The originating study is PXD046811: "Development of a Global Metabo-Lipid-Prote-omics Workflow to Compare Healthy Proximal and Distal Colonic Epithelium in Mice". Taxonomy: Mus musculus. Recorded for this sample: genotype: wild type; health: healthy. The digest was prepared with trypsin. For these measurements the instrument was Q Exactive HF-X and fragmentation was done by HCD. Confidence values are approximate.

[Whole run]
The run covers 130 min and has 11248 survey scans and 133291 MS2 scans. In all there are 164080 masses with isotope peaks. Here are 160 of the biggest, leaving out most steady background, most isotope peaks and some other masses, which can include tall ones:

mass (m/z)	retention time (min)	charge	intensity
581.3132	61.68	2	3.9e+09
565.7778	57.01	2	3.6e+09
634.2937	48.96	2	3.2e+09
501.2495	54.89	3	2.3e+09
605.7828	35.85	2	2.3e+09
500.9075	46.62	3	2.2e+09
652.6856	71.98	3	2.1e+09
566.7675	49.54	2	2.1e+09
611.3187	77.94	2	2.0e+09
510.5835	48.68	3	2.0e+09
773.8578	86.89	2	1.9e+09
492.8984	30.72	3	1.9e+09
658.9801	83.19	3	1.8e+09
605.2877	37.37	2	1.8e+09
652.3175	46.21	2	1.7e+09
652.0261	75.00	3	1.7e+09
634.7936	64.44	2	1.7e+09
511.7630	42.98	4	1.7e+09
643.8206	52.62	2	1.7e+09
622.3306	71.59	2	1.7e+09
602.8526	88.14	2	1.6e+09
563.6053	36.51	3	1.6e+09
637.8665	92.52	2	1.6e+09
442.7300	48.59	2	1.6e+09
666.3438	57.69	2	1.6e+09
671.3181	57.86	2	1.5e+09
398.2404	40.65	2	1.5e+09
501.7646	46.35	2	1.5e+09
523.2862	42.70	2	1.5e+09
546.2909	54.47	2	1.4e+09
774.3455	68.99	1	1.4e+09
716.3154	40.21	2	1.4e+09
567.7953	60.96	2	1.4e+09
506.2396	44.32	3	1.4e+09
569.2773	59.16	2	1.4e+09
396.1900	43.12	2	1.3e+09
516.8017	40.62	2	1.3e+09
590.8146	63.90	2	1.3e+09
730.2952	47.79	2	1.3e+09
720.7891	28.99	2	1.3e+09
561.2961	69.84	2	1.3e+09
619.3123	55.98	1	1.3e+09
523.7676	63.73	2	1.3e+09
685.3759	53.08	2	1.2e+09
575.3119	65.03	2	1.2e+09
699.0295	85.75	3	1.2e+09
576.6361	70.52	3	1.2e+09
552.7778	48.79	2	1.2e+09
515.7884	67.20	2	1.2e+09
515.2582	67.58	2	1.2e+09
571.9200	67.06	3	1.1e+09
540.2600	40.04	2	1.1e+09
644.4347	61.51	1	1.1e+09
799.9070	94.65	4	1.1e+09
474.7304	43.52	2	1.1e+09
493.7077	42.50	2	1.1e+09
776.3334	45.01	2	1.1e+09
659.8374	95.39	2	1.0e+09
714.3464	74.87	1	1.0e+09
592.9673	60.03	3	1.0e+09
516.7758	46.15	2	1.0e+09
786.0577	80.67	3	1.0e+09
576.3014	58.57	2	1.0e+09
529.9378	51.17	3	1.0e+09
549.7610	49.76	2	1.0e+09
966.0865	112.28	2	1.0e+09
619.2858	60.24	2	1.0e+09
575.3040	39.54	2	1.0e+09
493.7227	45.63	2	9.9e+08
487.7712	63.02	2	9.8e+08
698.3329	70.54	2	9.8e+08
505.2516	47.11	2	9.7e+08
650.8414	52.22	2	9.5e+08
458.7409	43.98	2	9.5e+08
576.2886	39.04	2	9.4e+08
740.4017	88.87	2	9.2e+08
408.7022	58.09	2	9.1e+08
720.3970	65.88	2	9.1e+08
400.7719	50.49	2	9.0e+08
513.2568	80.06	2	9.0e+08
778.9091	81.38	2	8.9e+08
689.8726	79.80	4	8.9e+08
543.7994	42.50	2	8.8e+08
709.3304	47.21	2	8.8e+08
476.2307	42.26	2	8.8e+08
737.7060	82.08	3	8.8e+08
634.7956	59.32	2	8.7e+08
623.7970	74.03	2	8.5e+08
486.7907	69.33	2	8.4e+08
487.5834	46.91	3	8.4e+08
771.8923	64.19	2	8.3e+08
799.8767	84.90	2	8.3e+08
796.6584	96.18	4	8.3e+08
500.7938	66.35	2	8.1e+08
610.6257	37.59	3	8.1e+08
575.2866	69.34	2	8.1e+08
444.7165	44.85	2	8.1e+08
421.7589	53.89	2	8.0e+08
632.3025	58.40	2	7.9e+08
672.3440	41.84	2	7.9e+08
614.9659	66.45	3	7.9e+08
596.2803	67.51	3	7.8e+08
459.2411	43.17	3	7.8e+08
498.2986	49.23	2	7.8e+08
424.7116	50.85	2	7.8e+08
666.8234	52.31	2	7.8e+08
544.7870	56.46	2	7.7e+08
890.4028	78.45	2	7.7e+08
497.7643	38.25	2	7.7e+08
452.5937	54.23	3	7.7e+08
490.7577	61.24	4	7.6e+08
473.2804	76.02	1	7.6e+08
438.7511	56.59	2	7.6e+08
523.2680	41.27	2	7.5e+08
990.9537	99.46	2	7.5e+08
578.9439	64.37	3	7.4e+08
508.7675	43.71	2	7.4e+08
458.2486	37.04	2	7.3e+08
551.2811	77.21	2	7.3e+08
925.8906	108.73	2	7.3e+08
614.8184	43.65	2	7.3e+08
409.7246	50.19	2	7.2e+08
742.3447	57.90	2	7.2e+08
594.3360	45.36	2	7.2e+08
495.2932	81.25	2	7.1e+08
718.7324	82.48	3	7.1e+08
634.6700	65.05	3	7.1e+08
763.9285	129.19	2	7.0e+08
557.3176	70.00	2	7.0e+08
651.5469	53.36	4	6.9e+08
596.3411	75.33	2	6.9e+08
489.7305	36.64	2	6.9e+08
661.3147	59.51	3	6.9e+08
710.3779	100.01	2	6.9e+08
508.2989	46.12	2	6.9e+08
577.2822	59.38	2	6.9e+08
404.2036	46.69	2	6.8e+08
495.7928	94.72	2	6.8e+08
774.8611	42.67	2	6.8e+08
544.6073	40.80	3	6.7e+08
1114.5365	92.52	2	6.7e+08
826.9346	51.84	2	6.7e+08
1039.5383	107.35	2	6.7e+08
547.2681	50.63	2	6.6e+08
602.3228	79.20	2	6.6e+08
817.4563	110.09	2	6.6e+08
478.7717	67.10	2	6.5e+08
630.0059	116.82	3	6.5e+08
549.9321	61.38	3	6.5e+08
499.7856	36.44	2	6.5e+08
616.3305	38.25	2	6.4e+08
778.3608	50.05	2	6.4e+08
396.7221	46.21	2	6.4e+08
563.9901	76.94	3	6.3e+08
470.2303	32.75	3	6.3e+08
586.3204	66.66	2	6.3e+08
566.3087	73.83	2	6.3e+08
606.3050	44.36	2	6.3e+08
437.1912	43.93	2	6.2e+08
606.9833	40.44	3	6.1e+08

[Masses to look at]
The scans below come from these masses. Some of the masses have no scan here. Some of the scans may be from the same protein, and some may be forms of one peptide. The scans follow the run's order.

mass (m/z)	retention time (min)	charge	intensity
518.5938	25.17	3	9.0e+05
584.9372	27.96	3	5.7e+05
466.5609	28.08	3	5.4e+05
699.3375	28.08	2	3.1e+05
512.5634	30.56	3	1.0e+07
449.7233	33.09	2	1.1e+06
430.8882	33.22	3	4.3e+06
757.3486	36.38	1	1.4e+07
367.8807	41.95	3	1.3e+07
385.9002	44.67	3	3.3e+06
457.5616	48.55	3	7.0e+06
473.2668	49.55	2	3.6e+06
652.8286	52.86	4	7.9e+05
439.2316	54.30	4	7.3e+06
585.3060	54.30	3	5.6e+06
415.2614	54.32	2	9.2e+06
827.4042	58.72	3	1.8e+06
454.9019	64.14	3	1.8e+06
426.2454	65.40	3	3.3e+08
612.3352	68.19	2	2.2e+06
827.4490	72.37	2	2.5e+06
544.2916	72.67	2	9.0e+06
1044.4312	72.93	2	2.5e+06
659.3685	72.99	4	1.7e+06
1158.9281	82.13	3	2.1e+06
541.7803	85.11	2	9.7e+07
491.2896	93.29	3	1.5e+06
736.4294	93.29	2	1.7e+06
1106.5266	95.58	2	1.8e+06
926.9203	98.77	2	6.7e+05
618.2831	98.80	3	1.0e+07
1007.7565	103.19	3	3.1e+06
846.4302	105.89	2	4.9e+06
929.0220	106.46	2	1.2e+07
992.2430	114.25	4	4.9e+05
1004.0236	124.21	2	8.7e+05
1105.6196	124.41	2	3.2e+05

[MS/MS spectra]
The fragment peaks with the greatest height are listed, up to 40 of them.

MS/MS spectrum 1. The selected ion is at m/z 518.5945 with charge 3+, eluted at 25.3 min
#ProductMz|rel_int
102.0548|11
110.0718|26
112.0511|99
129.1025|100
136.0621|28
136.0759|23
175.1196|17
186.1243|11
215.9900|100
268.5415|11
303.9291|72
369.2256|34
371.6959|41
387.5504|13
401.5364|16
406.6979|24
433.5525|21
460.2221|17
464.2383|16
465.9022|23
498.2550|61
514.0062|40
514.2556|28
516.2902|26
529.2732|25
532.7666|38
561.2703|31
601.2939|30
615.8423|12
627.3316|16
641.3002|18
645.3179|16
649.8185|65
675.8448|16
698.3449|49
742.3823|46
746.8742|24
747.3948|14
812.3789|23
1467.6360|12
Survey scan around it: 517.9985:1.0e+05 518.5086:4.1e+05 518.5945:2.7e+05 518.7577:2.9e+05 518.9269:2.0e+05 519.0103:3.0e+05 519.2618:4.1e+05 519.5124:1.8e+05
Peptide: RKEDPADPEVNQR, highly likely
Source protein: KN motif and ankyrin repeat domain-containing protein 2 (Kank2, Q8BX02)
Ions assigned: E immonium at 102.0548, y1 at 175.1196, y6^2+ at 371.6959, b7^2+ at 406.6979, y4 at 516.2902, b4 at 529.2732, y6 at 742.3823, b7 at 812.3789

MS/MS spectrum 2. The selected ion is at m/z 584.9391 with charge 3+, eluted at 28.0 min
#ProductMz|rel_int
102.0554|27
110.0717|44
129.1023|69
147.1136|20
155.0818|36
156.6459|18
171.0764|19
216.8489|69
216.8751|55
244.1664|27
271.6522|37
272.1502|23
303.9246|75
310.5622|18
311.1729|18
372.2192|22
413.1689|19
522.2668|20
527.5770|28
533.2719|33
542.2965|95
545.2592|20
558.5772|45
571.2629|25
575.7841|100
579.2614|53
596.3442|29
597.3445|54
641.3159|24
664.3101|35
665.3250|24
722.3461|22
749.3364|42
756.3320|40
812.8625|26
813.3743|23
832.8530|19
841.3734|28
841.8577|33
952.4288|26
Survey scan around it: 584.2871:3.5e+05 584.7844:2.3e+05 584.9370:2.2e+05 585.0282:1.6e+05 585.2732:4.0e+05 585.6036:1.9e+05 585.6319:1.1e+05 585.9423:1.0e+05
Peptide: KPDEAAPENHMEGTAR, highly likely
Source protein: Zinc fingers and homeoboxes protein 2 (Zhx2, Q8C0C0)
Ions assigned: E immonium at 102.0554, H immonium at 110.0717, y5 at 533.2719, b10^2+ at 545.2592, y10^2+ at 571.2629, p-NH3^3+ at 579.2614, y6 at 664.3101, y15^2+ at 812.8625, b9 at 952.4288

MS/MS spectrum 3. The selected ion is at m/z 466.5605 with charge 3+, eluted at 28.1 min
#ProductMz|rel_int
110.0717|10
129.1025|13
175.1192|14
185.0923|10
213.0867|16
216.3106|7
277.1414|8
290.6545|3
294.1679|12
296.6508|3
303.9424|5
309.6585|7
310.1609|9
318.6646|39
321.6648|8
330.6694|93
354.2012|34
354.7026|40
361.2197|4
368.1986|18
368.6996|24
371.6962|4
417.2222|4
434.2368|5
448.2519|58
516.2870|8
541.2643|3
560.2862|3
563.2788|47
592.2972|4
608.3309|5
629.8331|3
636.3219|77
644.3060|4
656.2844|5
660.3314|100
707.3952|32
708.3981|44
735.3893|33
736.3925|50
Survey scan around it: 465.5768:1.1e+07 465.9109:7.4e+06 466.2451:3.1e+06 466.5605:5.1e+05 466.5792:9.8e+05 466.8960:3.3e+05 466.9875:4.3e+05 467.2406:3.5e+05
Against scan 1, the neutral mass is about 156.10 Da lighter. The peaks in common include scan 1's y1, y4 and y6^2+. Moved by the same mass: that scan's b7 to 656.2844 (b6 here).
Peptide: KEDPADPEVNQR, highly likely
Source protein: KN motif and ankyrin repeat domain-containing protein 2 (Kank2, Q8BX02)
Ions assigned: y1 at 175.1192, y6^2+ at 371.6962, y3 at 417.2222, y4 at 516.2870, b5 at 541.2643, b6 at 656.2844

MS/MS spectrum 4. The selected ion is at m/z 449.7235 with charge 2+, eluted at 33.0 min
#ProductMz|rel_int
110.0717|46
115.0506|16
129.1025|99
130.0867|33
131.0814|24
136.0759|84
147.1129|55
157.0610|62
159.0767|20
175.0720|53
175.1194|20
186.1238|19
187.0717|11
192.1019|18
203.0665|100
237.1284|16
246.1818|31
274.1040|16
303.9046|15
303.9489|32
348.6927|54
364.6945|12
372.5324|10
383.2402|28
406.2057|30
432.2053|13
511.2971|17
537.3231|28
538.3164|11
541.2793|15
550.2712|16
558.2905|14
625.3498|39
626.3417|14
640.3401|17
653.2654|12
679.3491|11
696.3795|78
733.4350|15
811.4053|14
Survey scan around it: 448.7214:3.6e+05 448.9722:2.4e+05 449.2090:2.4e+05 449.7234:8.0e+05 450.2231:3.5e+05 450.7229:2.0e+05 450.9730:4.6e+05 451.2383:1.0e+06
Peptide: DSQGQVHK, about even or SDQGQVHK, less likely or DSQGQHVK, less likely
The peaks leave doubt about the order of one residue pair.
Source protein: Telomerase reverse transcriptase (Tert, O70372), if the peptide is right
Ions assigned (first sequence): H immonium at 110.0717, y1-H2O at 129.1025, y1-NH3 at 130.0867, y1 at 147.1129, a2 at 175.0720, b2 at 203.0665, y6^2+ at 348.6927, y3 at 383.2402, y4 at 511.2971, y6-NH3 at 679.3491, y6 at 696.3795

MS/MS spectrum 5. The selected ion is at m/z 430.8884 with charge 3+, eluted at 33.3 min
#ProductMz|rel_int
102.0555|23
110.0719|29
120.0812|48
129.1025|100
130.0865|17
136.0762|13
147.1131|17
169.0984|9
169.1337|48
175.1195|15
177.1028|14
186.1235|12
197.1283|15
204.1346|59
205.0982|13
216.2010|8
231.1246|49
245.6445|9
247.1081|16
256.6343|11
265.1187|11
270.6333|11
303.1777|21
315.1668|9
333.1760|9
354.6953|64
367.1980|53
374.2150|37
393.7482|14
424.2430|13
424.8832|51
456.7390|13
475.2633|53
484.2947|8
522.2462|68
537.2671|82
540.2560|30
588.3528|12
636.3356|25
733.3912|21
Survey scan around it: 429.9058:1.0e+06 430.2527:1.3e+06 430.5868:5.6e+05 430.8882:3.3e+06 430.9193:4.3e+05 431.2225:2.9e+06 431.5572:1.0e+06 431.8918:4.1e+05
Peptide: EYKHPVGFEGK, almost certain
Source protein: Dimethylaniline monooxygenase [N-oxide-forming] 2 (Fmo2, Q8K2I3)
Ions assigned: a1 at 102.0555, H immonium at 110.0719, F immonium at 120.0812, y1-H2O at 129.1025, y1-NH3 at 130.0865, Y immonium at 136.0762, y1 at 147.1131, internal-PV-CO at 169.1337, internal-GF-CO at 177.1028, y2-H2O at 186.1235, internal-PV at 197.1283, y2 at 204.1346, internal-GF at 205.0982, a2 at 265.1187, b4-H2O^2+ at 270.6333, y3-H2O at 315.1668, y3 at 333.1760, y7^2+ at 367.1980, p-H2O^3+ at 424.8832, y5 at 537.2671, b4-H2O at 540.2560, y6 at 636.3356, y7 at 733.3912

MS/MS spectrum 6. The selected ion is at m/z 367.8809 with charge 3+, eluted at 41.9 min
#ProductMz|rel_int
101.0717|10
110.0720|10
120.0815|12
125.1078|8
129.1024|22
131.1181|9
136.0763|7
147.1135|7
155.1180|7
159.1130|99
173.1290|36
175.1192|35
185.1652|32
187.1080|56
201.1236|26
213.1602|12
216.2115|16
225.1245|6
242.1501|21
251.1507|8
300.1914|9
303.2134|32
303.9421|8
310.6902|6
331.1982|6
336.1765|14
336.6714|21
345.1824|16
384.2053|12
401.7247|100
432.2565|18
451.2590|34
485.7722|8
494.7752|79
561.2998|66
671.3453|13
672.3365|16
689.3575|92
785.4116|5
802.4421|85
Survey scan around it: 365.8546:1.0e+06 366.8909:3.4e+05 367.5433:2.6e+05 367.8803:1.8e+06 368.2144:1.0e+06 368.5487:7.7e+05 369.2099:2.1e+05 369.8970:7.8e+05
Peptide: LSVLQEEKR, highly likely or ISVLQEEKR, less likely
The sequence fits with Ile and with Leu.
Source protein: KN motif and ankyrin repeat domain-containing protein 2 (Kank2, Q8BX02) (or a close relative)
Ions assigned (first sequence): Q immonium at 101.0717, internal-SV-CO at 159.1130, a2 at 173.1290, y1 at 175.1192, internal-VL-CO at 185.1652, internal-SV at 187.1080, b2 at 201.1236, internal-VL at 213.1602, internal-LQ at 242.1501, b3 at 300.1914, y2 at 303.2134, y5-H2O^2+ at 336.1765, y5-NH3^2+ at 336.6714, y5^2+ at 345.1824, y6^2+ at 401.7247, y3 at 432.2565, y7^2+ at 451.2590, y8-H2O^2+ at 485.7722, y8^2+ at 494.7752, y4 at 561.2998, y5-H2O at 671.3453, y5-NH3 at 672.3365, y5 at 689.3575, y6-NH3 at 785.4116, y6 at 802.4421

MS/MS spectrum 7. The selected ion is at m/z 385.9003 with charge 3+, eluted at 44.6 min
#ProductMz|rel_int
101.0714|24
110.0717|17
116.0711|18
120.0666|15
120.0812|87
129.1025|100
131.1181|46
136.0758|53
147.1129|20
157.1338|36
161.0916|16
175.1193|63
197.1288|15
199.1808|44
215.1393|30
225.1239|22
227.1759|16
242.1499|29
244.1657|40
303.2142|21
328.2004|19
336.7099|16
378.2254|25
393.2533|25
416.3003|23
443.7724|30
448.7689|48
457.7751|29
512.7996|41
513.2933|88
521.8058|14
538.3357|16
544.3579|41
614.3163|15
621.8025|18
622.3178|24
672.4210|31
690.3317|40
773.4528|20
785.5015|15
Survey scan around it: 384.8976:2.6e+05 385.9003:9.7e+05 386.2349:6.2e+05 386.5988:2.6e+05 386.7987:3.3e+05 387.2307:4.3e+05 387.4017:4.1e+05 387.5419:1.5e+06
Peptide: LQELQQLKR, almost certain
Source protein: Interferon-induced 35 kDa protein homolog (Ifi35, Q9D8C4)
Ions assigned: Q immonium at 101.0714, y1 at 175.1193, b2-NH3 at 225.1239, b2 at 242.1499, y2 at 303.2142, y5-NH3^2+ at 328.2004, y5^2+ at 336.7099, y6^2+ at 393.2533, y3 at 416.3003, y7-H2O^2+ at 448.7689, y7^2+ at 457.7751, y8-H2O^2+ at 512.7996, y8-NH3^2+ at 513.2933, y8^2+ at 521.8058, y4 at 544.3579, y5 at 672.4210, y6 at 785.5015

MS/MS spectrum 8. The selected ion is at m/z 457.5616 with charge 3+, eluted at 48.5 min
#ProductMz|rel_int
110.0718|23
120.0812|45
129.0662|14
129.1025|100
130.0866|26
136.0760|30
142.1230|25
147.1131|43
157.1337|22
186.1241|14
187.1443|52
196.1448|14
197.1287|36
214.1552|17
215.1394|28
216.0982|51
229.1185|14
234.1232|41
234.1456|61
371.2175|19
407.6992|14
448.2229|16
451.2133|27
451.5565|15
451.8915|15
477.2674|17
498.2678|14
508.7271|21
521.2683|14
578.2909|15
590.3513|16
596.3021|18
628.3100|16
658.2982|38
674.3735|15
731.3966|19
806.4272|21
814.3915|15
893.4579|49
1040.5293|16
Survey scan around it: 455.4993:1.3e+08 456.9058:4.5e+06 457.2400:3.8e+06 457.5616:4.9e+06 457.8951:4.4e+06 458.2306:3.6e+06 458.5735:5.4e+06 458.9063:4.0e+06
Peptide: QLLDSGVC(+57.02)HVDK, almost certain
Source protein: KN motif and ankyrin repeat domain-containing protein 2 (Kank2, Q8BX02)
Ions assigned: H immonium at 110.0718, y1-H2O at 129.1025, y1-NH3 at 130.0866, y1 at 147.1131, a2 at 214.1552, y7^2+ at 407.6992, y8^2+ at 451.2133, p-H2O^3+ at 451.5565, p-NH3^3+ at 451.8915, y4 at 498.2678, y9^2+ at 508.7271, b6-H2O at 596.3021, y5 at 658.2982, y7 at 814.3915
Looks chimeric with: ITNFSTDIKDSK (3+), giving b2 at 215.1394, y2 at 234.1456, y4 at 477.2674, y5 at 590.3513, y7 at 806.4272, y8 at 893.4579, y9 at 1040.5293

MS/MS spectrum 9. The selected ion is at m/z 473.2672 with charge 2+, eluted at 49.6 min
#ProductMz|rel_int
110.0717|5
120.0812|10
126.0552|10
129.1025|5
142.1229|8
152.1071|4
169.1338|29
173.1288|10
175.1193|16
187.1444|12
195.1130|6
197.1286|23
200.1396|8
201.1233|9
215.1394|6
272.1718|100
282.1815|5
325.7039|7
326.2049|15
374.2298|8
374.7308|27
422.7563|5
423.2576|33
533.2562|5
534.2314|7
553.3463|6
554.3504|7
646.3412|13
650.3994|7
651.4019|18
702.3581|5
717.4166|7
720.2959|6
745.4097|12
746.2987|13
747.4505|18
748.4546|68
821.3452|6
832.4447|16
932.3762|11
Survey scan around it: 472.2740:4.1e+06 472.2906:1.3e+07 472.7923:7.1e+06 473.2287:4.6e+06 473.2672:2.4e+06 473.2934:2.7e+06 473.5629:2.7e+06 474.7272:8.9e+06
Compared with scan 6, this peptide measures about 156.10 Da lighter. Recurring here: scan 6's b2. Moved by the same mass: that scan's y5 to 533.2562 (y4 here), y6 to 646.3412 (y5 here).
Peptide: LSVLQEEK, more likely than not or ISVLQEEK, less likely
The sequence fits with Ile and with Leu.
Source protein: KN motif and ankyrin repeat domain-containing protein 2 (Kank2, Q8BX02) (or a close relative)
Ions assigned (first sequence): y1-H2O at 129.1025, a2 at 173.1288, b2 at 201.1233, b3-H2O at 282.1815, y4 at 533.2562, y5 at 646.3412, y6 at 745.4097, y7 at 832.4447

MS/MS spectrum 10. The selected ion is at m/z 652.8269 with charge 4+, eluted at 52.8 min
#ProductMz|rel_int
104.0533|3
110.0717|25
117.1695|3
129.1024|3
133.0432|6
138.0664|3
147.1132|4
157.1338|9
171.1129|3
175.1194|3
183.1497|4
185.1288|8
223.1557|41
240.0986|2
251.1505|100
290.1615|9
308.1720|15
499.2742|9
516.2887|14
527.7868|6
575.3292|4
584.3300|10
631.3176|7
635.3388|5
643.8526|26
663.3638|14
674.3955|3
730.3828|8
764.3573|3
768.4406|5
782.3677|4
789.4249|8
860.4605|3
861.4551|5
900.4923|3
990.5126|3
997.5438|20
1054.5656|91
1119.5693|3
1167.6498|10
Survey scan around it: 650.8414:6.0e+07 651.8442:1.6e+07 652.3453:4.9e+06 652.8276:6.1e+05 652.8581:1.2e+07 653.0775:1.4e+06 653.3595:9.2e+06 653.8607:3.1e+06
Peptide: SHEVVETMC(+57.02)PLPTATTGNVHTAKK, about even
Source protein: KN motif and ankyrin repeat domain-containing protein 2 (Kank2, Q8BX02), if the peptide is right
Ions assigned: M immonium at 104.0533, H immonium at 110.0717, y1-H2O at 129.1024, C(cam) immonium at 133.0432, y1 at 147.1132, y13^2+ at 663.3638, b7-H2O at 764.3573, y15^2+ at 768.4406, b7 at 782.3677, y21-NH3^2+ at 1119.5693

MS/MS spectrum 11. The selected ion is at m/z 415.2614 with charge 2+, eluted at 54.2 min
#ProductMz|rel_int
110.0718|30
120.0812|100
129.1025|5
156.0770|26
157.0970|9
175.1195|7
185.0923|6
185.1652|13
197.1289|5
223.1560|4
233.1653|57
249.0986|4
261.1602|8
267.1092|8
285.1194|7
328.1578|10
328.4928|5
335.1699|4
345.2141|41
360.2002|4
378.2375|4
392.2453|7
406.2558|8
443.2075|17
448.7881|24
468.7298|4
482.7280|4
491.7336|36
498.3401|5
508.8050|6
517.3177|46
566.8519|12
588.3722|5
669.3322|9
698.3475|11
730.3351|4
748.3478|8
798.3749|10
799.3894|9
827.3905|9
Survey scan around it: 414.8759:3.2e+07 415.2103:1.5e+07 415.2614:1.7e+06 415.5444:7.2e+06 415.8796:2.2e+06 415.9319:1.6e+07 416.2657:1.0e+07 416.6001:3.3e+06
Peptide: QLTVQLK, about even or IQSLQLK, less likely
The fragments do not clearly separate these candidates.
Source protein: KN motif and ankyrin repeat domain-containing protein 2 (Kank2, Q8BX02), if the peptide is right
Ions assigned (first sequence): y1-H2O at 129.1025, p-H2O^2+ at 406.2558, y5 at 588.3722

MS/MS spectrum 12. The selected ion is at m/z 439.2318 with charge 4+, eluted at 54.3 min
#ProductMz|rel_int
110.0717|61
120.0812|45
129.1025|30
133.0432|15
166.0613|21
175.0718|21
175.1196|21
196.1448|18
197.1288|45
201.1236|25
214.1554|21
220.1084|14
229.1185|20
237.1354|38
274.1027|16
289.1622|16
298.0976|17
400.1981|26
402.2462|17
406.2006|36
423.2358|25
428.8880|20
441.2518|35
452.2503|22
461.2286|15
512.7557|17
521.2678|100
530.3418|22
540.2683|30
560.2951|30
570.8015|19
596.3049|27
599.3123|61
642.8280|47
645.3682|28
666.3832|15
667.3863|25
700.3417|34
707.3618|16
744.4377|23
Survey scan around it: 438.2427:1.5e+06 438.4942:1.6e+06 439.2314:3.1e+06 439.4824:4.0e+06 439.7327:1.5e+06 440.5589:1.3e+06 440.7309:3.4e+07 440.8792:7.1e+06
Compared with scan 8, this peptide measures about 383.24 Da heavier. Moved by the same mass, divided by the ion's charge: that scan's y1 to 530.3418 (y4 here), y7^2+ to 599.3123 (y10^2+ here), y8^2+ to 642.8280 (y11^2+ here), y9^2+ to 700.3417 (y12^2+ here).
Peptide: QLLDSGVC(+57.02)HVDKLNR, almost certain
Source protein: KN motif and ankyrin repeat domain-containing protein 2 (Kank2, Q8BX02)
Ions assigned: H immonium at 110.0717, C(cam) immonium at 133.0432, y1 at 175.1196, internal-LD-CO at 201.1236, a2 at 214.1554, internal-LD at 229.1185, internal-HV at 237.1354, y2 at 289.1622, internal-C(+57.02)H at 298.0976, y3 at 402.2462, y11^3+ at 428.8880, y7^2+ at 441.2518, b4-H2O at 452.2503, y8-NH3^2+ at 512.7557, y8^2+ at 521.2678, y4 at 530.3418, b5-NH3 at 540.2683, y9^2+ at 570.8015, b6-H2O at 596.3049, y10^2+ at 599.3123, y11^2+ at 642.8280, y5 at 645.3682, y12^2+ at 700.3417, y6 at 744.4377

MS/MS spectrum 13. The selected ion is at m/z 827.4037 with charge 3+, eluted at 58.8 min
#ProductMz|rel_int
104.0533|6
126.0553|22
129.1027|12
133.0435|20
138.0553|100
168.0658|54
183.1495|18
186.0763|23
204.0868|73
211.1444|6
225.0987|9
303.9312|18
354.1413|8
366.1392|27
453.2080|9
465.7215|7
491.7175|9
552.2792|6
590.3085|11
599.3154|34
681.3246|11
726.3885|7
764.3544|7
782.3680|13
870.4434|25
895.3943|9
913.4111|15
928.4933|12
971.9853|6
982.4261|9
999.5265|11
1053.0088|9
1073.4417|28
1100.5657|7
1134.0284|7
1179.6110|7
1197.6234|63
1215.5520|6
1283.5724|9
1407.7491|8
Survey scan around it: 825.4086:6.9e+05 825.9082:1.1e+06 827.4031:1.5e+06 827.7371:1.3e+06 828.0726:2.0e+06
Peptide: SHEVVETMC(+57.02)PLPTATTGNVHTAK, almost certain
Source protein: KN motif and ankyrin repeat domain-containing protein 2 (Kank2, Q8BX02)
Ions assigned: M immonium at 104.0533, y1-H2O at 129.1027, C(cam) immonium at 133.0435, b2 at 225.0987, b3 at 354.1413, b4 at 453.2080, b5 at 552.2792, y12-H2O^2+ at 590.3085, y12^2+ at 599.3154, b6 at 681.3246, y7 at 726.3885, b7-H2O at 764.3544, b7 at 782.3680, b8-H2O at 895.3943, b8 at 913.4111, y9 at 928.4933, y10 at 999.5265, b9 at 1073.4417, y11 at 1100.5657, y12-H2O at 1179.6110, y12 at 1197.6234, b11 at 1283.5724, y14 at 1407.7491

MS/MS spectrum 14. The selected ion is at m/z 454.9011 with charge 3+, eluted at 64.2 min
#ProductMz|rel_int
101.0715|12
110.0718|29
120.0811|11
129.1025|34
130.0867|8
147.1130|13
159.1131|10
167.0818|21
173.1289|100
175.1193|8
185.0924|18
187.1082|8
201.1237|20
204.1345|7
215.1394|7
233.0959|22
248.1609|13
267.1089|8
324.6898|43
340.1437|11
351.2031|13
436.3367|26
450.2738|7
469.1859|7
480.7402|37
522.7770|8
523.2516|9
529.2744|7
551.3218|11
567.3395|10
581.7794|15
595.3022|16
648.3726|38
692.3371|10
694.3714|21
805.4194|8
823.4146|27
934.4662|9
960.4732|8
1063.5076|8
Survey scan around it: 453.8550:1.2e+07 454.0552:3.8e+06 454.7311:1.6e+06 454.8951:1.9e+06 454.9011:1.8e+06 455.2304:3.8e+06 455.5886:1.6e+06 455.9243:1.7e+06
Peptide: VSLEEIYHGSTK, almost certain
Source protein: DnaJ homolog subfamily B member 5 (Dnajb5, O89114)
Ions assigned: H immonium at 110.0718, y1-H2O at 129.1025, y1-NH3 at 130.0867, y1 at 147.1130, a2 at 159.1131, b2 at 187.1082, y2 at 248.1609, y9-H2O^2+ at 523.2516, y5 at 529.2744, y6 at 692.3371, y7 at 805.4194, y8 at 934.4662, y9 at 1063.5076
Looks chimeric with: TVAMHEVFLC(+57.02)R (3+), giving y1 at 175.1193, b2 at 201.1237, y4 at 595.3022, y5 at 694.3714, y6 at 823.4146, y7 at 960.4732

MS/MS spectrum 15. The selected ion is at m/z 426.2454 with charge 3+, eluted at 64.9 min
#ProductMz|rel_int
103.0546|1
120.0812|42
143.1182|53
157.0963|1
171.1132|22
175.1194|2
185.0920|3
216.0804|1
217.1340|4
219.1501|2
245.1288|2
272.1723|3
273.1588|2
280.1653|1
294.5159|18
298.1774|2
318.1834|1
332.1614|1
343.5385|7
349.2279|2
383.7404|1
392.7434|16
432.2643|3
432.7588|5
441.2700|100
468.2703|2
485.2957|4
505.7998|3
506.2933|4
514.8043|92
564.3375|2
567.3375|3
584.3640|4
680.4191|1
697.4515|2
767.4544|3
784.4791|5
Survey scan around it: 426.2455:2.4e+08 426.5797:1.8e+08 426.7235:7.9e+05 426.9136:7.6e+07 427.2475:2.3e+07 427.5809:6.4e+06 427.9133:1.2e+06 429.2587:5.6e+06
Peptide: M(+15.99)KASGTVRRPR at M+2, more likely than not
Source protein: Ribosomal protein L18A (Rpl18a, A0A1D5RLA0), if the peptide is right
Ions assigned: y1 at 175.1194, y2 at 272.1723, y6-H2O^2+ at 383.7404, y6^2+ at 392.7434, y10^2+ at 564.3375, y4-NH3 at 567.3375, y4 at 584.3640, y6-NH3 at 767.4544, y6 at 784.4791

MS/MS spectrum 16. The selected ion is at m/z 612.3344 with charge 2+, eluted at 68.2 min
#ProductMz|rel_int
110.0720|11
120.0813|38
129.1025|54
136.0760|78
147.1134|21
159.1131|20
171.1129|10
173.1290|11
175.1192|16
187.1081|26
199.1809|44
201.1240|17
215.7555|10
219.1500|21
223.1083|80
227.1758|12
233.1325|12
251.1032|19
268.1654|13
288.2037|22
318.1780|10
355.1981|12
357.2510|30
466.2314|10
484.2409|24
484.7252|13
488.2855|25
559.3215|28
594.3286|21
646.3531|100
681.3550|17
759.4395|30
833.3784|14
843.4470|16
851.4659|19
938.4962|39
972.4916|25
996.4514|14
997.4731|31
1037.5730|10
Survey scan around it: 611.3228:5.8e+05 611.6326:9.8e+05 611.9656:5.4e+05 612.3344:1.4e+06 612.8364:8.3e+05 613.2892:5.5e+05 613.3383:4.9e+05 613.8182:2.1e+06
Peptide: VSVSGISYLGNK, almost certain
Source protein: Protein-glucosylgalactosylhydroxylysine glucosidase (Pgghg, Q8BP56)
Ions assigned: y1-H2O at 129.1025, Y immonium at 136.0760, y1 at 147.1134, a2 at 159.1131, b2 at 187.1081, b3-H2O at 268.1654, y3 at 318.1780, b4-H2O at 355.1981, y5 at 594.3286, y6 at 681.3550, y8 at 851.4659, y9 at 938.4962, y10 at 1037.5730

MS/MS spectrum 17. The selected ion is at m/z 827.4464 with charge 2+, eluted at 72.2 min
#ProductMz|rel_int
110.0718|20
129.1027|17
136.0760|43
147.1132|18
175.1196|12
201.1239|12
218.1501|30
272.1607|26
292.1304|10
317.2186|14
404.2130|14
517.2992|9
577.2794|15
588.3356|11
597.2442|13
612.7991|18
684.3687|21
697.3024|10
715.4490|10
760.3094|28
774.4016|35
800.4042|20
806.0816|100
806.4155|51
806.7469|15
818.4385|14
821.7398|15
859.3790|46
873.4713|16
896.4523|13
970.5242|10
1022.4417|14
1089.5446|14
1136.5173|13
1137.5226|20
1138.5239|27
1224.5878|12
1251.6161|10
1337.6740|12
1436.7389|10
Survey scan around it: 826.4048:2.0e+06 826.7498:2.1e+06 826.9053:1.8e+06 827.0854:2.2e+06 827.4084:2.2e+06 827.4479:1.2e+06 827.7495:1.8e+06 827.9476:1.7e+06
Peptide: ERDLGIPDGEAALVAK, almost certain
Source protein: KN motif and ankyrin repeat domain-containing protein 2 (Kank2, Q8BX02)
Ions assigned: y1-H2O at 129.1027, y1 at 147.1132, y2-NH3 at 201.1239, y2 at 218.1501, y3 at 317.2186, b11^2+ at 577.2794, b12^2+ at 612.7991, b6 at 684.3687, p-H2O^2+ at 818.4385, y9 at 873.4713, b8 at 896.4523, y10 at 970.5242, b11-NH3 at 1136.5173, b12 at 1224.5878, b13 at 1337.6740, b14 at 1436.7389
Looks chimeric with: HIDC(+57.02)AYVYQNESEVGEAIQEK (3+), giving y3 at 404.2130, y4 at 517.2992, y5 at 588.3356, b5 at 597.2442, b6 at 760.3094, y7 at 774.4016, b7 at 859.3790, b8 at 1022.4417, y10 at 1089.5446

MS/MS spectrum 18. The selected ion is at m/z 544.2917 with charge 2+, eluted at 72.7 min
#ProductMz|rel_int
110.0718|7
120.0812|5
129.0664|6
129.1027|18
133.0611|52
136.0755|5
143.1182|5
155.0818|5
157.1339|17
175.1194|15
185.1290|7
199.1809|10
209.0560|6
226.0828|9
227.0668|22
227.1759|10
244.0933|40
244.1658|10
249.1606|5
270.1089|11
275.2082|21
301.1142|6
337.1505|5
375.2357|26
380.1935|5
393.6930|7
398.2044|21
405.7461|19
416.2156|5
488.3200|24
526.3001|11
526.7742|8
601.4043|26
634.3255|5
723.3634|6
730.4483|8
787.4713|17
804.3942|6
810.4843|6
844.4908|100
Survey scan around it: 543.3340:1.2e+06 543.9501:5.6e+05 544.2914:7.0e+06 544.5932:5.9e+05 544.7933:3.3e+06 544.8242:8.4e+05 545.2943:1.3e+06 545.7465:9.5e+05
Peptide: DQGGELLSLR, almost certain
Source protein: Histidine--tRNA ligase, cytoplasmic (Hars1, Q61035) (or a close relative)
Ions assigned: y1 at 175.1194, internal-LL-CO at 199.1809, b2-H2O at 226.0828, b2-NH3 at 227.0668, internal-LL at 227.1759, b2 at 244.0933, b3 at 301.1142, y3 at 375.2357, y4 at 488.3200, y5 at 601.4043, y6 at 730.4483, y7 at 787.4713, y8 at 844.4908

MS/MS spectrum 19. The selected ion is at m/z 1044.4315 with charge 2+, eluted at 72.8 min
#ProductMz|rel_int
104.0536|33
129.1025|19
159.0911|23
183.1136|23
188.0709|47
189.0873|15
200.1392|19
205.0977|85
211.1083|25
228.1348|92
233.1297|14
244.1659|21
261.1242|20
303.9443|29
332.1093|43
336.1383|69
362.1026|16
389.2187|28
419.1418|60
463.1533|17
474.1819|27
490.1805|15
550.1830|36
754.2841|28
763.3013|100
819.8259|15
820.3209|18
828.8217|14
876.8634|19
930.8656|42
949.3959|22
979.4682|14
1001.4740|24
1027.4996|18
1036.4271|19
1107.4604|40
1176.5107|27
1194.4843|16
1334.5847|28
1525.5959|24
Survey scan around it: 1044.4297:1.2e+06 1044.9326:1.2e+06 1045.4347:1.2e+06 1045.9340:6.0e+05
Peptide: LNPYKNDDTDSASTDDMW, highly likely
Source protein: Protein phosphatase 1A (Ppm1a, P49443)
Ions assigned: M immonium at 104.0536, W immonium at 159.0911, a2 at 200.1392, y1 at 205.0977, b2-NH3 at 211.1083, b2 at 228.1348, internal-DDT at 332.1093, y2 at 336.1383, internal-DDM at 362.1026, internal-PYK at 389.2187, internal-DTDS at 419.1418, internal-TDDM at 463.1533, b16^2+ at 876.8634, y16^2+ at 930.8656, b10 at 1176.5107, b12 at 1334.5847

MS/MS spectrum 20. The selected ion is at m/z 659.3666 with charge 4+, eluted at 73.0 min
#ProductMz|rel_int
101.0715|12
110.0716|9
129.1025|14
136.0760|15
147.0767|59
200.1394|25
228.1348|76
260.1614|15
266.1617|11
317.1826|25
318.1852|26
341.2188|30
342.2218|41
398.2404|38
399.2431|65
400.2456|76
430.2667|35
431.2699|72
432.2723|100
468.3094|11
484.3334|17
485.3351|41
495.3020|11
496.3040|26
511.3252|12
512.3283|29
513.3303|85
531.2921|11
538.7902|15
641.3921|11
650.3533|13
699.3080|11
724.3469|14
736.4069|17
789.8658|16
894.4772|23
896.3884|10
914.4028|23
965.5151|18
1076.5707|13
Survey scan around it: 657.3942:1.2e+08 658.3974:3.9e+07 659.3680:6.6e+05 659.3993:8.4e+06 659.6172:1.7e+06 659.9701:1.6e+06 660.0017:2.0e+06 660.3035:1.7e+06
Peptide: HKPLDIALLQPHVVAQNTQEVQR, about even
Source protein: Ubiquitin-like modifier-activating enzyme 7 (Uba7, Q9DBK7), if the peptide is right
Ions assigned: Q immonium at 101.0715, H immonium at 110.0716, b2 at 266.1617, y4 at 531.2921

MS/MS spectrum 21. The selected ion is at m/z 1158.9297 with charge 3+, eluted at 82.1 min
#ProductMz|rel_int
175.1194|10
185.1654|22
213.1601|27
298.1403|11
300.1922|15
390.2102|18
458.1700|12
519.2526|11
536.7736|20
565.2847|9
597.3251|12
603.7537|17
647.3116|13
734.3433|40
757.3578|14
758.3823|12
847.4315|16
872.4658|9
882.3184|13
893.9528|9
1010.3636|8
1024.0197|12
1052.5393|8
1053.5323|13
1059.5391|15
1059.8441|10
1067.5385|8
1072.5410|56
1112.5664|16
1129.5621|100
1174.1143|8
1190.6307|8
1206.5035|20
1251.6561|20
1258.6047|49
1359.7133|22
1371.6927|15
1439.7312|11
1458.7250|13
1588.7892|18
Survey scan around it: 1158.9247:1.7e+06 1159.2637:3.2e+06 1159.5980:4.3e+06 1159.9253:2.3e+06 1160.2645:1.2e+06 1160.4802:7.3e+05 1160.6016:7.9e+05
Peptide: VLSPAEC(+57.02)PQLRPPGAAVATTSLEGPQLSQESQR, almost certain
Source protein: KN motif and ankyrin repeat domain-containing protein 2 (Kank2, Q8BX02)
Ions assigned: y1 at 175.1194, a2 at 185.1654, b2 at 213.1601, internal-PAE at 298.1403, b3 at 300.1922, y3 at 390.2102, internal-PAEC(+57.02) at 458.1700, y4 at 519.2526, y9^2+ at 536.7736, y10^2+ at 565.2847, b6 at 597.3251, y5 at 647.3116, y6 at 734.3433, b7 at 757.3578, y7 at 847.4315, b17^2+ at 872.4658, b21^2+ at 1052.5393, y9 at 1072.5410, y22^2+ at 1112.5664, y10 at 1129.5621, b11 at 1251.6561, y11 at 1258.6047, y26^2+ at 1359.7133, y12 at 1371.6927, y27^2+ at 1439.7312, y13 at 1458.7250

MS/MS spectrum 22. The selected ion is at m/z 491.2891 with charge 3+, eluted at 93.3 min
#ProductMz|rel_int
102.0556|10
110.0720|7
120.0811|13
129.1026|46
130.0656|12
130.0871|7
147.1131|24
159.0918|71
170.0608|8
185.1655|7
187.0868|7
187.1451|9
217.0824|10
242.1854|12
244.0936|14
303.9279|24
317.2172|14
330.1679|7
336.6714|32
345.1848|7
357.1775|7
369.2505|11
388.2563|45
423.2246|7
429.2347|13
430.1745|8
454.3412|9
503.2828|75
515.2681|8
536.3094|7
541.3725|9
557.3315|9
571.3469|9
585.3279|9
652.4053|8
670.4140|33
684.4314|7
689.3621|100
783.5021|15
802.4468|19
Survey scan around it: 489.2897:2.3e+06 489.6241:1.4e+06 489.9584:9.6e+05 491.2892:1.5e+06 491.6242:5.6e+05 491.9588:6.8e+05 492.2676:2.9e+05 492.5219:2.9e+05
Peptide: LKLVSELWDAGIK, almost certain
Source protein: Histidine--tRNA ligase, cytoplasmic (Hars1, Q61035)
Ions assigned: E immonium at 102.0556, y1-H2O at 129.1026, y1-NH3 at 130.0871, y1 at 147.1131, W immonium at 159.0918, internal-SE at 217.0824, b2 at 242.1854, internal-DAG at 244.0936, y3 at 317.2172, internal-SEL at 330.1679, y6-NH3^2+ at 336.6714, y6^2+ at 345.1848, internal-DAGI at 357.1775, y4 at 388.2563, internal-LVSE at 429.2347, internal-WDAG at 430.1745, b4 at 454.3412, y5 at 503.2828, b5 at 541.3725, b6-H2O at 652.4053, b6 at 670.4140, y6 at 689.3621, b7 at 783.5021, y7 at 802.4468

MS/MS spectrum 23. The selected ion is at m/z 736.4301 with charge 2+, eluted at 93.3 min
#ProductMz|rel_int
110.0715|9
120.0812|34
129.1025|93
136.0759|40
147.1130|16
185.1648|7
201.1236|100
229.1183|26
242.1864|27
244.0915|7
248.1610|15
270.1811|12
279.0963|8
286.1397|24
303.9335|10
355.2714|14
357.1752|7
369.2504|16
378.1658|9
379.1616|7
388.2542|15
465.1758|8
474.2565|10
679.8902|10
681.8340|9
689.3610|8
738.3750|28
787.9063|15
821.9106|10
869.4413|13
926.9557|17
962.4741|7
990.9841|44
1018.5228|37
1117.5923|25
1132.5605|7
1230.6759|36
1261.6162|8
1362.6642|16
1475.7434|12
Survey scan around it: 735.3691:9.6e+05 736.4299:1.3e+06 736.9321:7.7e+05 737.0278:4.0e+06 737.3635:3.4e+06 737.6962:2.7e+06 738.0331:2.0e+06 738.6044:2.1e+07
Same neutral mass as scan 22, at another charge and at about the same time. Recurring here: that scan's b2, y1, y4 and y6.
Peptide: LKLVSELWDAGIK, almost certain
Source protein: Histidine--tRNA ligase, cytoplasmic (Hars1, Q61035)
Ions assigned: y1-H2O at 129.1025, y1 at 147.1130, b2 at 242.1864, internal-DAG at 244.0915, b3 at 355.2714, y4 at 388.2542, y12^2+ at 679.8902, y6 at 689.3610, y9 at 1018.5228, y10 at 1117.5923, y11 at 1230.6759
Looks chimeric with: DLGADYVLTEEELRMPETK (3+), giving b2 at 229.1183, y2 at 248.1610, b3 at 286.1397, b4 at 357.1752, y4 at 474.2565, y10 at 1261.6162, y11 at 1362.6642, y12 at 1475.7434

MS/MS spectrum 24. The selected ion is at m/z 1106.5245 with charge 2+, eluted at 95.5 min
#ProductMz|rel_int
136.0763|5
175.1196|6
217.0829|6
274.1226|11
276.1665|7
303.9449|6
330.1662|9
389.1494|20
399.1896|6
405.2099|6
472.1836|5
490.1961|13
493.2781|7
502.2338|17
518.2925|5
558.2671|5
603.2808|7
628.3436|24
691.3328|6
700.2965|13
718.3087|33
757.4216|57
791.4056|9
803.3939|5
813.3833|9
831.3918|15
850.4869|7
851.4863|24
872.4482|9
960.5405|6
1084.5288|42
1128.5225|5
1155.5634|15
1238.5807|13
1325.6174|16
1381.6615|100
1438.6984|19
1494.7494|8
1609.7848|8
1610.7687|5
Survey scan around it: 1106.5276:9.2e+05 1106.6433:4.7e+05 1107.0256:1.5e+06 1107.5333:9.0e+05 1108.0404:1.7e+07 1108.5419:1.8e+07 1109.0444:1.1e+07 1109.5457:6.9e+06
Peptide: SELC(+57.02)LDLPEAPDDPAALETR, almost certain
Source protein: KN motif and ankyrin repeat domain-containing protein 2 (Kank2, Q8BX02)
Ions assigned: y1 at 175.1196, b2 at 217.0829, internal-LC(+57.02) at 274.1226, y2 at 276.1665, b3 at 330.1662, internal-C(+57.02)LD at 389.1494, y3 at 405.2099, b4-H2O at 472.1836, b4 at 490.1961, internal-LC(+57.02)LD at 502.2338, y4 at 518.2925, b5 at 603.2808, y13^2+ at 691.3328, b6-H2O at 700.2965, b6 at 718.3087, y7 at 757.4216, a7 at 803.3939, b7-H2O at 813.3833, b7 at 831.3918, y8 at 872.4482, y10 at 1084.5288, b10 at 1128.5225, y11 at 1155.5634, y13 at 1381.6615, y14 at 1494.7494, y15 at 1609.7848

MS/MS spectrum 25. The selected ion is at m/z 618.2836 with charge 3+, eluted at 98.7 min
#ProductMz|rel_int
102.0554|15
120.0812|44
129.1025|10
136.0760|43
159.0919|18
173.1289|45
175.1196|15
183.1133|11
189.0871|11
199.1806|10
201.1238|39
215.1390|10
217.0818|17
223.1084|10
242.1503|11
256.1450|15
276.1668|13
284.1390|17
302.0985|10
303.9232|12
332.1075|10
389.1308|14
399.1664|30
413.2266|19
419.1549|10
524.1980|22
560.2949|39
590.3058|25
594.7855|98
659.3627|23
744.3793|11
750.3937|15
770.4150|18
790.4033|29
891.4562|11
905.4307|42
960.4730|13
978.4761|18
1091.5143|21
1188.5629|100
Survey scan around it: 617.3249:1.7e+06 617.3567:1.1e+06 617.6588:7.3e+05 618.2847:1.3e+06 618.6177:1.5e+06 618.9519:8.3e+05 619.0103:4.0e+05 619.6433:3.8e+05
Peptide: ISEDGYPWDMVFHTR, almost certain
Source protein: Dimethylaniline monooxygenase [N-oxide-forming] 2 (Fmo2, Q8K2I3)
Ions assigned: E immonium at 102.0554, F immonium at 120.0812, Y immonium at 136.0760, W immonium at 159.0919, a2 at 173.1289, y1 at 175.1196, b2-H2O at 183.1133, internal-SE-CO at 189.0871, b2 at 201.1238, internal-SE at 217.0818, internal-PW-CO at 256.1450, y2 at 276.1668, internal-PW at 284.1390, internal-EDG at 302.0985, internal-SED at 332.1075, internal-SEDG at 389.1308, internal-PWD at 399.1664, y3 at 413.2266, y4 at 560.2949, y9^2+ at 594.7855, y5 at 659.3627, y6 at 790.4033, y7 at 905.4307, y8 at 1091.5143, y9 at 1188.5629

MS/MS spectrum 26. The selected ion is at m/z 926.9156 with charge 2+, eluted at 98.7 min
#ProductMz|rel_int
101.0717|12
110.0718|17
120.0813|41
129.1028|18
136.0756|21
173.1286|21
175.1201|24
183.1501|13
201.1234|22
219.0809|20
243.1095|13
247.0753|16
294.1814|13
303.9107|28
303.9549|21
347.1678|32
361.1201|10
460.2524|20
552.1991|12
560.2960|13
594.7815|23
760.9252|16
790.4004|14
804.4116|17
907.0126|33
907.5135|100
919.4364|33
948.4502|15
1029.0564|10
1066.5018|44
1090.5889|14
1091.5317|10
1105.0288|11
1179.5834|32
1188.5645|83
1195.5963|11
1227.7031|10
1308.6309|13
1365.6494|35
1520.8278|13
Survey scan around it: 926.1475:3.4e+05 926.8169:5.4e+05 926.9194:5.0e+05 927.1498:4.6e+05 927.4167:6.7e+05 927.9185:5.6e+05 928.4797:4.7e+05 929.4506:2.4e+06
Same neutral mass as scan 25, in a different charge state and at about the same time. Recurring here: scan 25's b2, y1, y4, y6, y9 and y9^2+.
Peptide: ISEDGYPWDMVFHTR, highly likely
Source protein: Dimethylaniline monooxygenase [N-oxide-forming] 2 (Fmo2, Q8K2I3)
Ions assigned: H immonium at 110.0718, F immonium at 120.0813, Y immonium at 136.0756, a2 at 173.1286, y1 at 175.1201, b2 at 201.1234, y4 at 560.2960, y9^2+ at 594.7815, y6 at 790.4004, y9 at 1188.5645

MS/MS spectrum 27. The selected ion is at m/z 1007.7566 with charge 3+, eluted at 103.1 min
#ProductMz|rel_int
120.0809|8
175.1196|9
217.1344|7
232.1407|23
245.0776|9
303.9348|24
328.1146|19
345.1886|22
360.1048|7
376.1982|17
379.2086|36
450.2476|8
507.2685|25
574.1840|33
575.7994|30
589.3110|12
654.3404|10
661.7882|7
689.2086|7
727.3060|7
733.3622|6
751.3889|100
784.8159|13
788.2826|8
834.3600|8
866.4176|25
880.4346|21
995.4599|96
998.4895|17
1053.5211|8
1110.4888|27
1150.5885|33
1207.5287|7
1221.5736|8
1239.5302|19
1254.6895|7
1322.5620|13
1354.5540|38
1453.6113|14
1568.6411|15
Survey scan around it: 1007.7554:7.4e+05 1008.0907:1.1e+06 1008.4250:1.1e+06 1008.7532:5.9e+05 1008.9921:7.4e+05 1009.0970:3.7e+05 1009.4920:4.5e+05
Peptide: STRPFSGFDPDDMDVDEDEDPFGAFGR, almost certain
Source protein: DnaJ homolog subfamily B member 5 (Dnajb5, O89114)
Ions assigned: F immonium at 120.0809, y1 at 175.1196, y2 at 232.1407, internal-DE at 245.0776, internal-DPD at 328.1146, b3 at 345.1886, internal-DED at 360.1048, y7^2+ at 376.1982, y3 at 379.2086, y4 at 450.2476, y5 at 507.2685, internal-PDDMD at 574.1840, b5 at 589.3110, y6 at 654.3404, b12^2+ at 661.7882, b13^2+ at 727.3060, b7 at 733.3622, y7 at 751.3889, b14^2+ at 784.8159, b15^2+ at 834.3600, y8 at 866.4176, b8 at 880.4346, b9 at 995.4599, y10 at 1110.4888, b11 at 1207.5287, y11 at 1239.5302, b12 at 1322.5620, y12 at 1354.5540, b13 at 1453.6113, b14 at 1568.6411

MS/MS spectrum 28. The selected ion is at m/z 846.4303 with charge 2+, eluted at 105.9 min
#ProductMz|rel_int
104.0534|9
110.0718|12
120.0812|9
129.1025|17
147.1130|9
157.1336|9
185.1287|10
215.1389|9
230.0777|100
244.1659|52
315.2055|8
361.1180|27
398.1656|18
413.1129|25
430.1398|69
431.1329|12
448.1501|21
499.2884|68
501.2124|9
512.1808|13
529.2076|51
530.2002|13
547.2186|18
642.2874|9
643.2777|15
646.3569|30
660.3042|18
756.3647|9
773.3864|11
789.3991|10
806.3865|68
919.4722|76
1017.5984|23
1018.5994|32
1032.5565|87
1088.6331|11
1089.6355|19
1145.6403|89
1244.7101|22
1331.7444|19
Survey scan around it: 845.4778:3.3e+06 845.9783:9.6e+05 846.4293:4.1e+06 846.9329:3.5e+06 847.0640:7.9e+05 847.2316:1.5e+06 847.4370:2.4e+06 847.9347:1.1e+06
Peptide: DNMSVILIC(+57.02)FPSAPK, almost certain
Source protein: Protein phosphatase 1A (Ppm1a, P49443)
Ions assigned: M immonium at 104.0534, F immonium at 120.0812, y1-H2O at 129.1025, y1 at 147.1130, b2 at 230.0777, y2 at 244.1659, y3 at 315.2055, b3 at 361.1180, b4-H2O at 430.1398, b4 at 448.1501, y5 at 499.2884, b5-H2O at 529.2076, b5 at 547.2186, b6-H2O at 642.2874, b6-NH3 at 643.2777, y6 at 646.3569, b6 at 660.3042, b7-NH3 at 756.3647, b7 at 773.3864, y7 at 806.3865, y8 at 919.4722, y9 at 1032.5565, y10 at 1145.6403, y11 at 1244.7101, y12 at 1331.7444

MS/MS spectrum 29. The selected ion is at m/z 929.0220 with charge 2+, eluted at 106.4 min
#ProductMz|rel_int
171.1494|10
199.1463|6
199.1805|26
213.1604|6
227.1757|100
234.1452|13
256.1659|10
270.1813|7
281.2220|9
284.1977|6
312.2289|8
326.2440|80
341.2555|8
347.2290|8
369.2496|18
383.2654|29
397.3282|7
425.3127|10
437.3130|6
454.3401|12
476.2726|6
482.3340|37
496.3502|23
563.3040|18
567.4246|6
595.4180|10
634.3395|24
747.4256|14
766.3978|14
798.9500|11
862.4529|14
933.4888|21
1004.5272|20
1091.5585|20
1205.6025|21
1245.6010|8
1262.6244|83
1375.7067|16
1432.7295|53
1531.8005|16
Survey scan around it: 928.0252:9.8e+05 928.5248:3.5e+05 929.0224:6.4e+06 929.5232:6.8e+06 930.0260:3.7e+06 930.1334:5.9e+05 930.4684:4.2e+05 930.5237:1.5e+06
Peptide: ILVVGIGNSAADIASELSK, almost certain
Source protein: Dimethylaniline monooxygenase [N-oxide-forming] 2 (Fmo2, Q8K2I3)
Ions assigned: internal-VV-CO at 171.1494, internal-VV at 199.1463, a2 at 199.1805, internal-LV at 213.1604, b2 at 227.1757, y2 at 234.1452, internal-VVG at 256.1659, internal-VGI at 270.1813, internal-LVV at 312.2289, b3 at 326.2440, y3 at 347.2290, internal-LVVG at 369.2496, b4 at 425.3127, a5 at 454.3401, y4 at 476.2726, b5 at 482.3340, y5 at 563.3040, a6 at 567.4246, b6 at 595.4180, y6 at 634.3395, y7 at 747.4256, y16^2+ at 766.3978, y8 at 862.4529, y9 at 933.4888, y10 at 1004.5272, y11 at 1091.5585, y12 at 1205.6025, y13-NH3 at 1245.6010, y13 at 1262.6244, y14 at 1375.7067, y15 at 1432.7295, y16 at 1531.8005

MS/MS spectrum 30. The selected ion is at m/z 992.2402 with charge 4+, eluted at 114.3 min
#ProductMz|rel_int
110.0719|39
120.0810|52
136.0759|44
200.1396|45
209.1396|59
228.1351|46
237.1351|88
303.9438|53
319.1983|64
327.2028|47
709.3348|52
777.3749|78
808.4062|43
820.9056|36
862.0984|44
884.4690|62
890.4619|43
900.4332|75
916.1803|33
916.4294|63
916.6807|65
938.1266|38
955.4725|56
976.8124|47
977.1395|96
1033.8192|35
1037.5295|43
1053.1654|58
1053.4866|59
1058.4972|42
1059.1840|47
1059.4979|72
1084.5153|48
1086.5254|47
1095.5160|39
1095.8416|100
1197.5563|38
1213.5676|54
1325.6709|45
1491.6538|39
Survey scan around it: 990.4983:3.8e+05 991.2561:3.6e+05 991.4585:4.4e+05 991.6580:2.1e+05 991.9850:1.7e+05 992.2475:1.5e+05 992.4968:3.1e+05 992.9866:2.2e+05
Peptide: NLVLTGVGSLTLHDPHPTC(+57.02)WADLAAQC(+57.02)FLSEESLGR at M+1, about even
Source protein: Ubiquitin-like modifier-activating enzyme 7 (Uba7, Q9DBK7), if the peptide is right
Ions assigned: H immonium at 110.0719, F immonium at 120.0810, a2 at 200.1396, b2 at 228.1351, b3 at 327.2028, y7 at 777.3749, y8 at 890.4619, b27^3+ at 976.8124, b27^3+ M+1 at 977.1395, y9 at 1037.5295, y10 at 1197.5563

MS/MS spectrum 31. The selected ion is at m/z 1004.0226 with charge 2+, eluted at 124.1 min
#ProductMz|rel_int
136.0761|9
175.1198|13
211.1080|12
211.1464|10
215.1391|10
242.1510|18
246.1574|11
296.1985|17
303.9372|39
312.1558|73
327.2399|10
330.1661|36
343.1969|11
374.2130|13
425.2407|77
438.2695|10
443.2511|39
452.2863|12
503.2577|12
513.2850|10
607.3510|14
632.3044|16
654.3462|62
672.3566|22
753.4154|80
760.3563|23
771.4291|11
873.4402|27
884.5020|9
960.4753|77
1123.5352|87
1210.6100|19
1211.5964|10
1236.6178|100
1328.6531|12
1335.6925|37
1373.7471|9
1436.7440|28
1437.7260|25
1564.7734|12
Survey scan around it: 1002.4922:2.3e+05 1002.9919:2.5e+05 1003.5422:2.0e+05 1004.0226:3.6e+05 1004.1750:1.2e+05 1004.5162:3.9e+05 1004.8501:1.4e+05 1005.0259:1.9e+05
Peptide: (+42.01)-SVTLQTVLYSLQEEQAR, almost certain
Source protein: Interferon-induced 35 kDa protein homolog (Ifi35, Q9D8C4)
Ions assigned: Y immonium at 136.0761, y1 at 175.1198, b2-H2O at 211.1080, internal-TL at 215.1391, internal-LQ at 242.1510, y2 at 246.1574, b3-H2O at 312.1558, b3 at 330.1661, internal-TLQ at 343.1969, y3 at 374.2130, b4-H2O at 425.2407, b4 at 443.2511, y4 at 503.2577, y5 at 632.3044, b6-H2O at 654.3462, b6 at 672.3566, b7-H2O at 753.4154, y6 at 760.3563, b7 at 771.4291, y7 at 873.4402, b8 at 884.5020, y8 at 960.4753, y9 at 1123.5352, y10 at 1236.6178, y11 at 1335.6925, y12 at 1436.7440, y13 at 1564.7734

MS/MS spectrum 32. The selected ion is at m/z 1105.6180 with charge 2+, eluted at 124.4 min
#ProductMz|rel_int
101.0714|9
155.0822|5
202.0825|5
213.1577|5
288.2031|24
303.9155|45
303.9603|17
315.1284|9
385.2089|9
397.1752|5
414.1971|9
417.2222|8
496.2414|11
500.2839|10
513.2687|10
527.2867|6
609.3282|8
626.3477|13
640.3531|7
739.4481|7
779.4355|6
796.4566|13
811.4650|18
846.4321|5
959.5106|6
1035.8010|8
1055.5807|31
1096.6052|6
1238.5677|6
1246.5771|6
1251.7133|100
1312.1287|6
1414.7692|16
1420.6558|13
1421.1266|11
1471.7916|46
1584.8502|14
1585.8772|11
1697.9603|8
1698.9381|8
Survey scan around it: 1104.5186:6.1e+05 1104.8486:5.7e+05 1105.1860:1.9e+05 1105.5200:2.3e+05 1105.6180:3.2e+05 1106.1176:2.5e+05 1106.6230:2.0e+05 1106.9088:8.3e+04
Peptide: QADVVLLGYPVPFPLTPDIR, almost certain
Source protein: Protein-glucosylgalactosylhydroxylysine glucosidase (Pgghg, Q8BP56)
Ions assigned: a1 at 101.0714, internal-VL at 213.1577, y2 at 288.2031, b3 at 315.1284, internal-ADVV at 385.2089, b4-NH3 at 397.1752, b4 at 414.1971, b5-NH3 at 496.2414, y4 at 500.2839, b5 at 513.2687, b6-NH3 at 609.3282, b6 at 626.3477, b8-NH3 at 779.4355, b8 at 796.4566, y7 at 811.4650, b9 at 959.5106, y9 at 1055.5807, p-H2O^2+ at 1096.6052, y11 at 1251.7133, y12 at 1414.7692, y13 at 1471.7916, y14 at 1584.8502, y15 at 1697.9603

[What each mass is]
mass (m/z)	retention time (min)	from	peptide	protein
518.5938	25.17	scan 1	RKEDPADPEVNQR	Kank2
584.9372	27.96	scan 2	KPDEAAPENHMEGTAR	Zhx2
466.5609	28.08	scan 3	KEDPADPEVNQR	Kank2
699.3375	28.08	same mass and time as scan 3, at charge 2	KEDPADPEVNQR	Kank2
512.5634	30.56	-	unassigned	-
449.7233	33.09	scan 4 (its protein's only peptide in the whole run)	DSQGQVHK (only a guess)	Tert, if the peptide is right (rests on one peptide)
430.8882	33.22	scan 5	EYKHPVGFEGK	Fmo2
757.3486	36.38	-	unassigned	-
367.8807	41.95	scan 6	LSVLQEEKR	Kank2 (or a close relative)
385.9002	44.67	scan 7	LQELQQLKR	Ifi35
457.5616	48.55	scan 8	QLLDSGVC(+57.02)HVDK	Kank2
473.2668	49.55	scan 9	LSVLQEEK (I or L uncertain)	Kank2 (or a close relative)
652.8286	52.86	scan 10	SHEVVETMC(+57.02)PLPTATTGNVHTAKK (uncertain)	Kank2, if the peptide is right
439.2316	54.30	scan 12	QLLDSGVC(+57.02)HVDKLNR	Kank2
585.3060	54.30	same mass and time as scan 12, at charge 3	QLLDSGVC(+57.02)HVDKLNR	Kank2
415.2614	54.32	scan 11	QLTVQLK (only a guess)	Kank2, if the peptide is right
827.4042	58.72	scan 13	SHEVVETMC(+57.02)PLPTATTGNVHTAK	Kank2
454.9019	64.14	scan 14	VSLEEIYHGSTK	Dnajb5
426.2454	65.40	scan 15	M(+15.99)KASGTVRRPR at M+2 (uncertain)	Rpl18a, if the peptide is right
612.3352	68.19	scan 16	VSVSGISYLGNK	Pgghg
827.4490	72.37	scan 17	ERDLGIPDGEAALVAK	Kank2
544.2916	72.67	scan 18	DQGGELLSLR	Hars1 (or a close relative)
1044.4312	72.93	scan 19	LNPYKNDDTDSASTDDMW	Ppm1a
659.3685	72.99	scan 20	HKPLDIALLQPHVVAQNTQEVQR (only a guess)	Uba7, if the peptide is right
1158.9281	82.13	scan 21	VLSPAEC(+57.02)PQLRPPGAAVATTSLEGPQLSQESQR	Kank2
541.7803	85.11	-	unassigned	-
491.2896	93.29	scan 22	LKLVSELWDAGIK	Hars1
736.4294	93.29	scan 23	LKLVSELWDAGIK	Hars1
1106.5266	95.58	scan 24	SELC(+57.02)LDLPEAPDDPAALETR	Kank2
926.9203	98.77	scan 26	ISEDGYPWDMVFHTR	Fmo2
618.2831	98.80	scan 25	ISEDGYPWDMVFHTR	Fmo2
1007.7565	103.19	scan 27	STRPFSGFDPDDMDVDEDEDPFGAFGR	Dnajb5
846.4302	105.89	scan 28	DNMSVILIC(+57.02)FPSAPK	Ppm1a
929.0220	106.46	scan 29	ILVVGIGNSAADIASELSK	Fmo2
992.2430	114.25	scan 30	NLVLTGVGSLTLHDPHPTC(+57.02)WADLAAQC(+57.02)FLSEESLGR at M+1 (uncertain)	Uba7, if the peptide is right
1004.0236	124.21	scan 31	(+42.01)-SVTLQTVLYSLQEEQAR	Ifi35
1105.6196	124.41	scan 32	QADVVLLGYPVPFPLTPDIR	Pgghg

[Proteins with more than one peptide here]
- Scans 1, 3, 6, 8, 9, 12, 13, 17, 21 and 24: 10 peptides of KN motif and ankyrin repeat domain-containing protein 2 (Kank2, Q8BX02). These scans cover residues 218-226, 248-267, 275-290, 383-405, 478-490, 530-562 and 677-691 of its 843 residues. 2 of the peptides could also come from a close relative. Scans 10 and 11 may belong here too.
- Scans 5, 25, 26 and 29: 3 peptides of Dimethylaniline monooxygenase [N-oxide-forming] 2 (Fmo2, Q8K2I3). These scans cover residues 175-185, 187-205 and 224-238 of its 535 residues.
- Scans 7 and 31: 2 peptides of Interferon-induced 35 kDa protein homolog (Ifi35, Q9D8C4). These scans cover residues 2-18 and 23-31 of its 286 residues.
- Scans 14 and 27: 2 peptides of DnaJ homolog subfamily B member 5 (Dnajb5, O89114). These scans cover residues 117-143 and 177-188 of its 348 residues.
- Scans 16 and 32: 2 peptides of Protein-glucosylgalactosylhydroxylysine glucosidase (Pgghg, Q8BP56). These scans cover residues 498-517 and 621-632 of its 690 residues.
- Scans 18, 22 and 23: 2 peptides of Histidine--tRNA ligase, cytoplasmic (Hars1, Q61035). These scans cover residues 119-128 and 425-437 of its 509 residues. 1 of the peptides could also come from a close relative.
- Scans 19 and 28: 2 peptides of Protein phosphatase 1A (Ppm1a, P49443). These scans cover residues 282-296 and 365-382 of its 382 residues.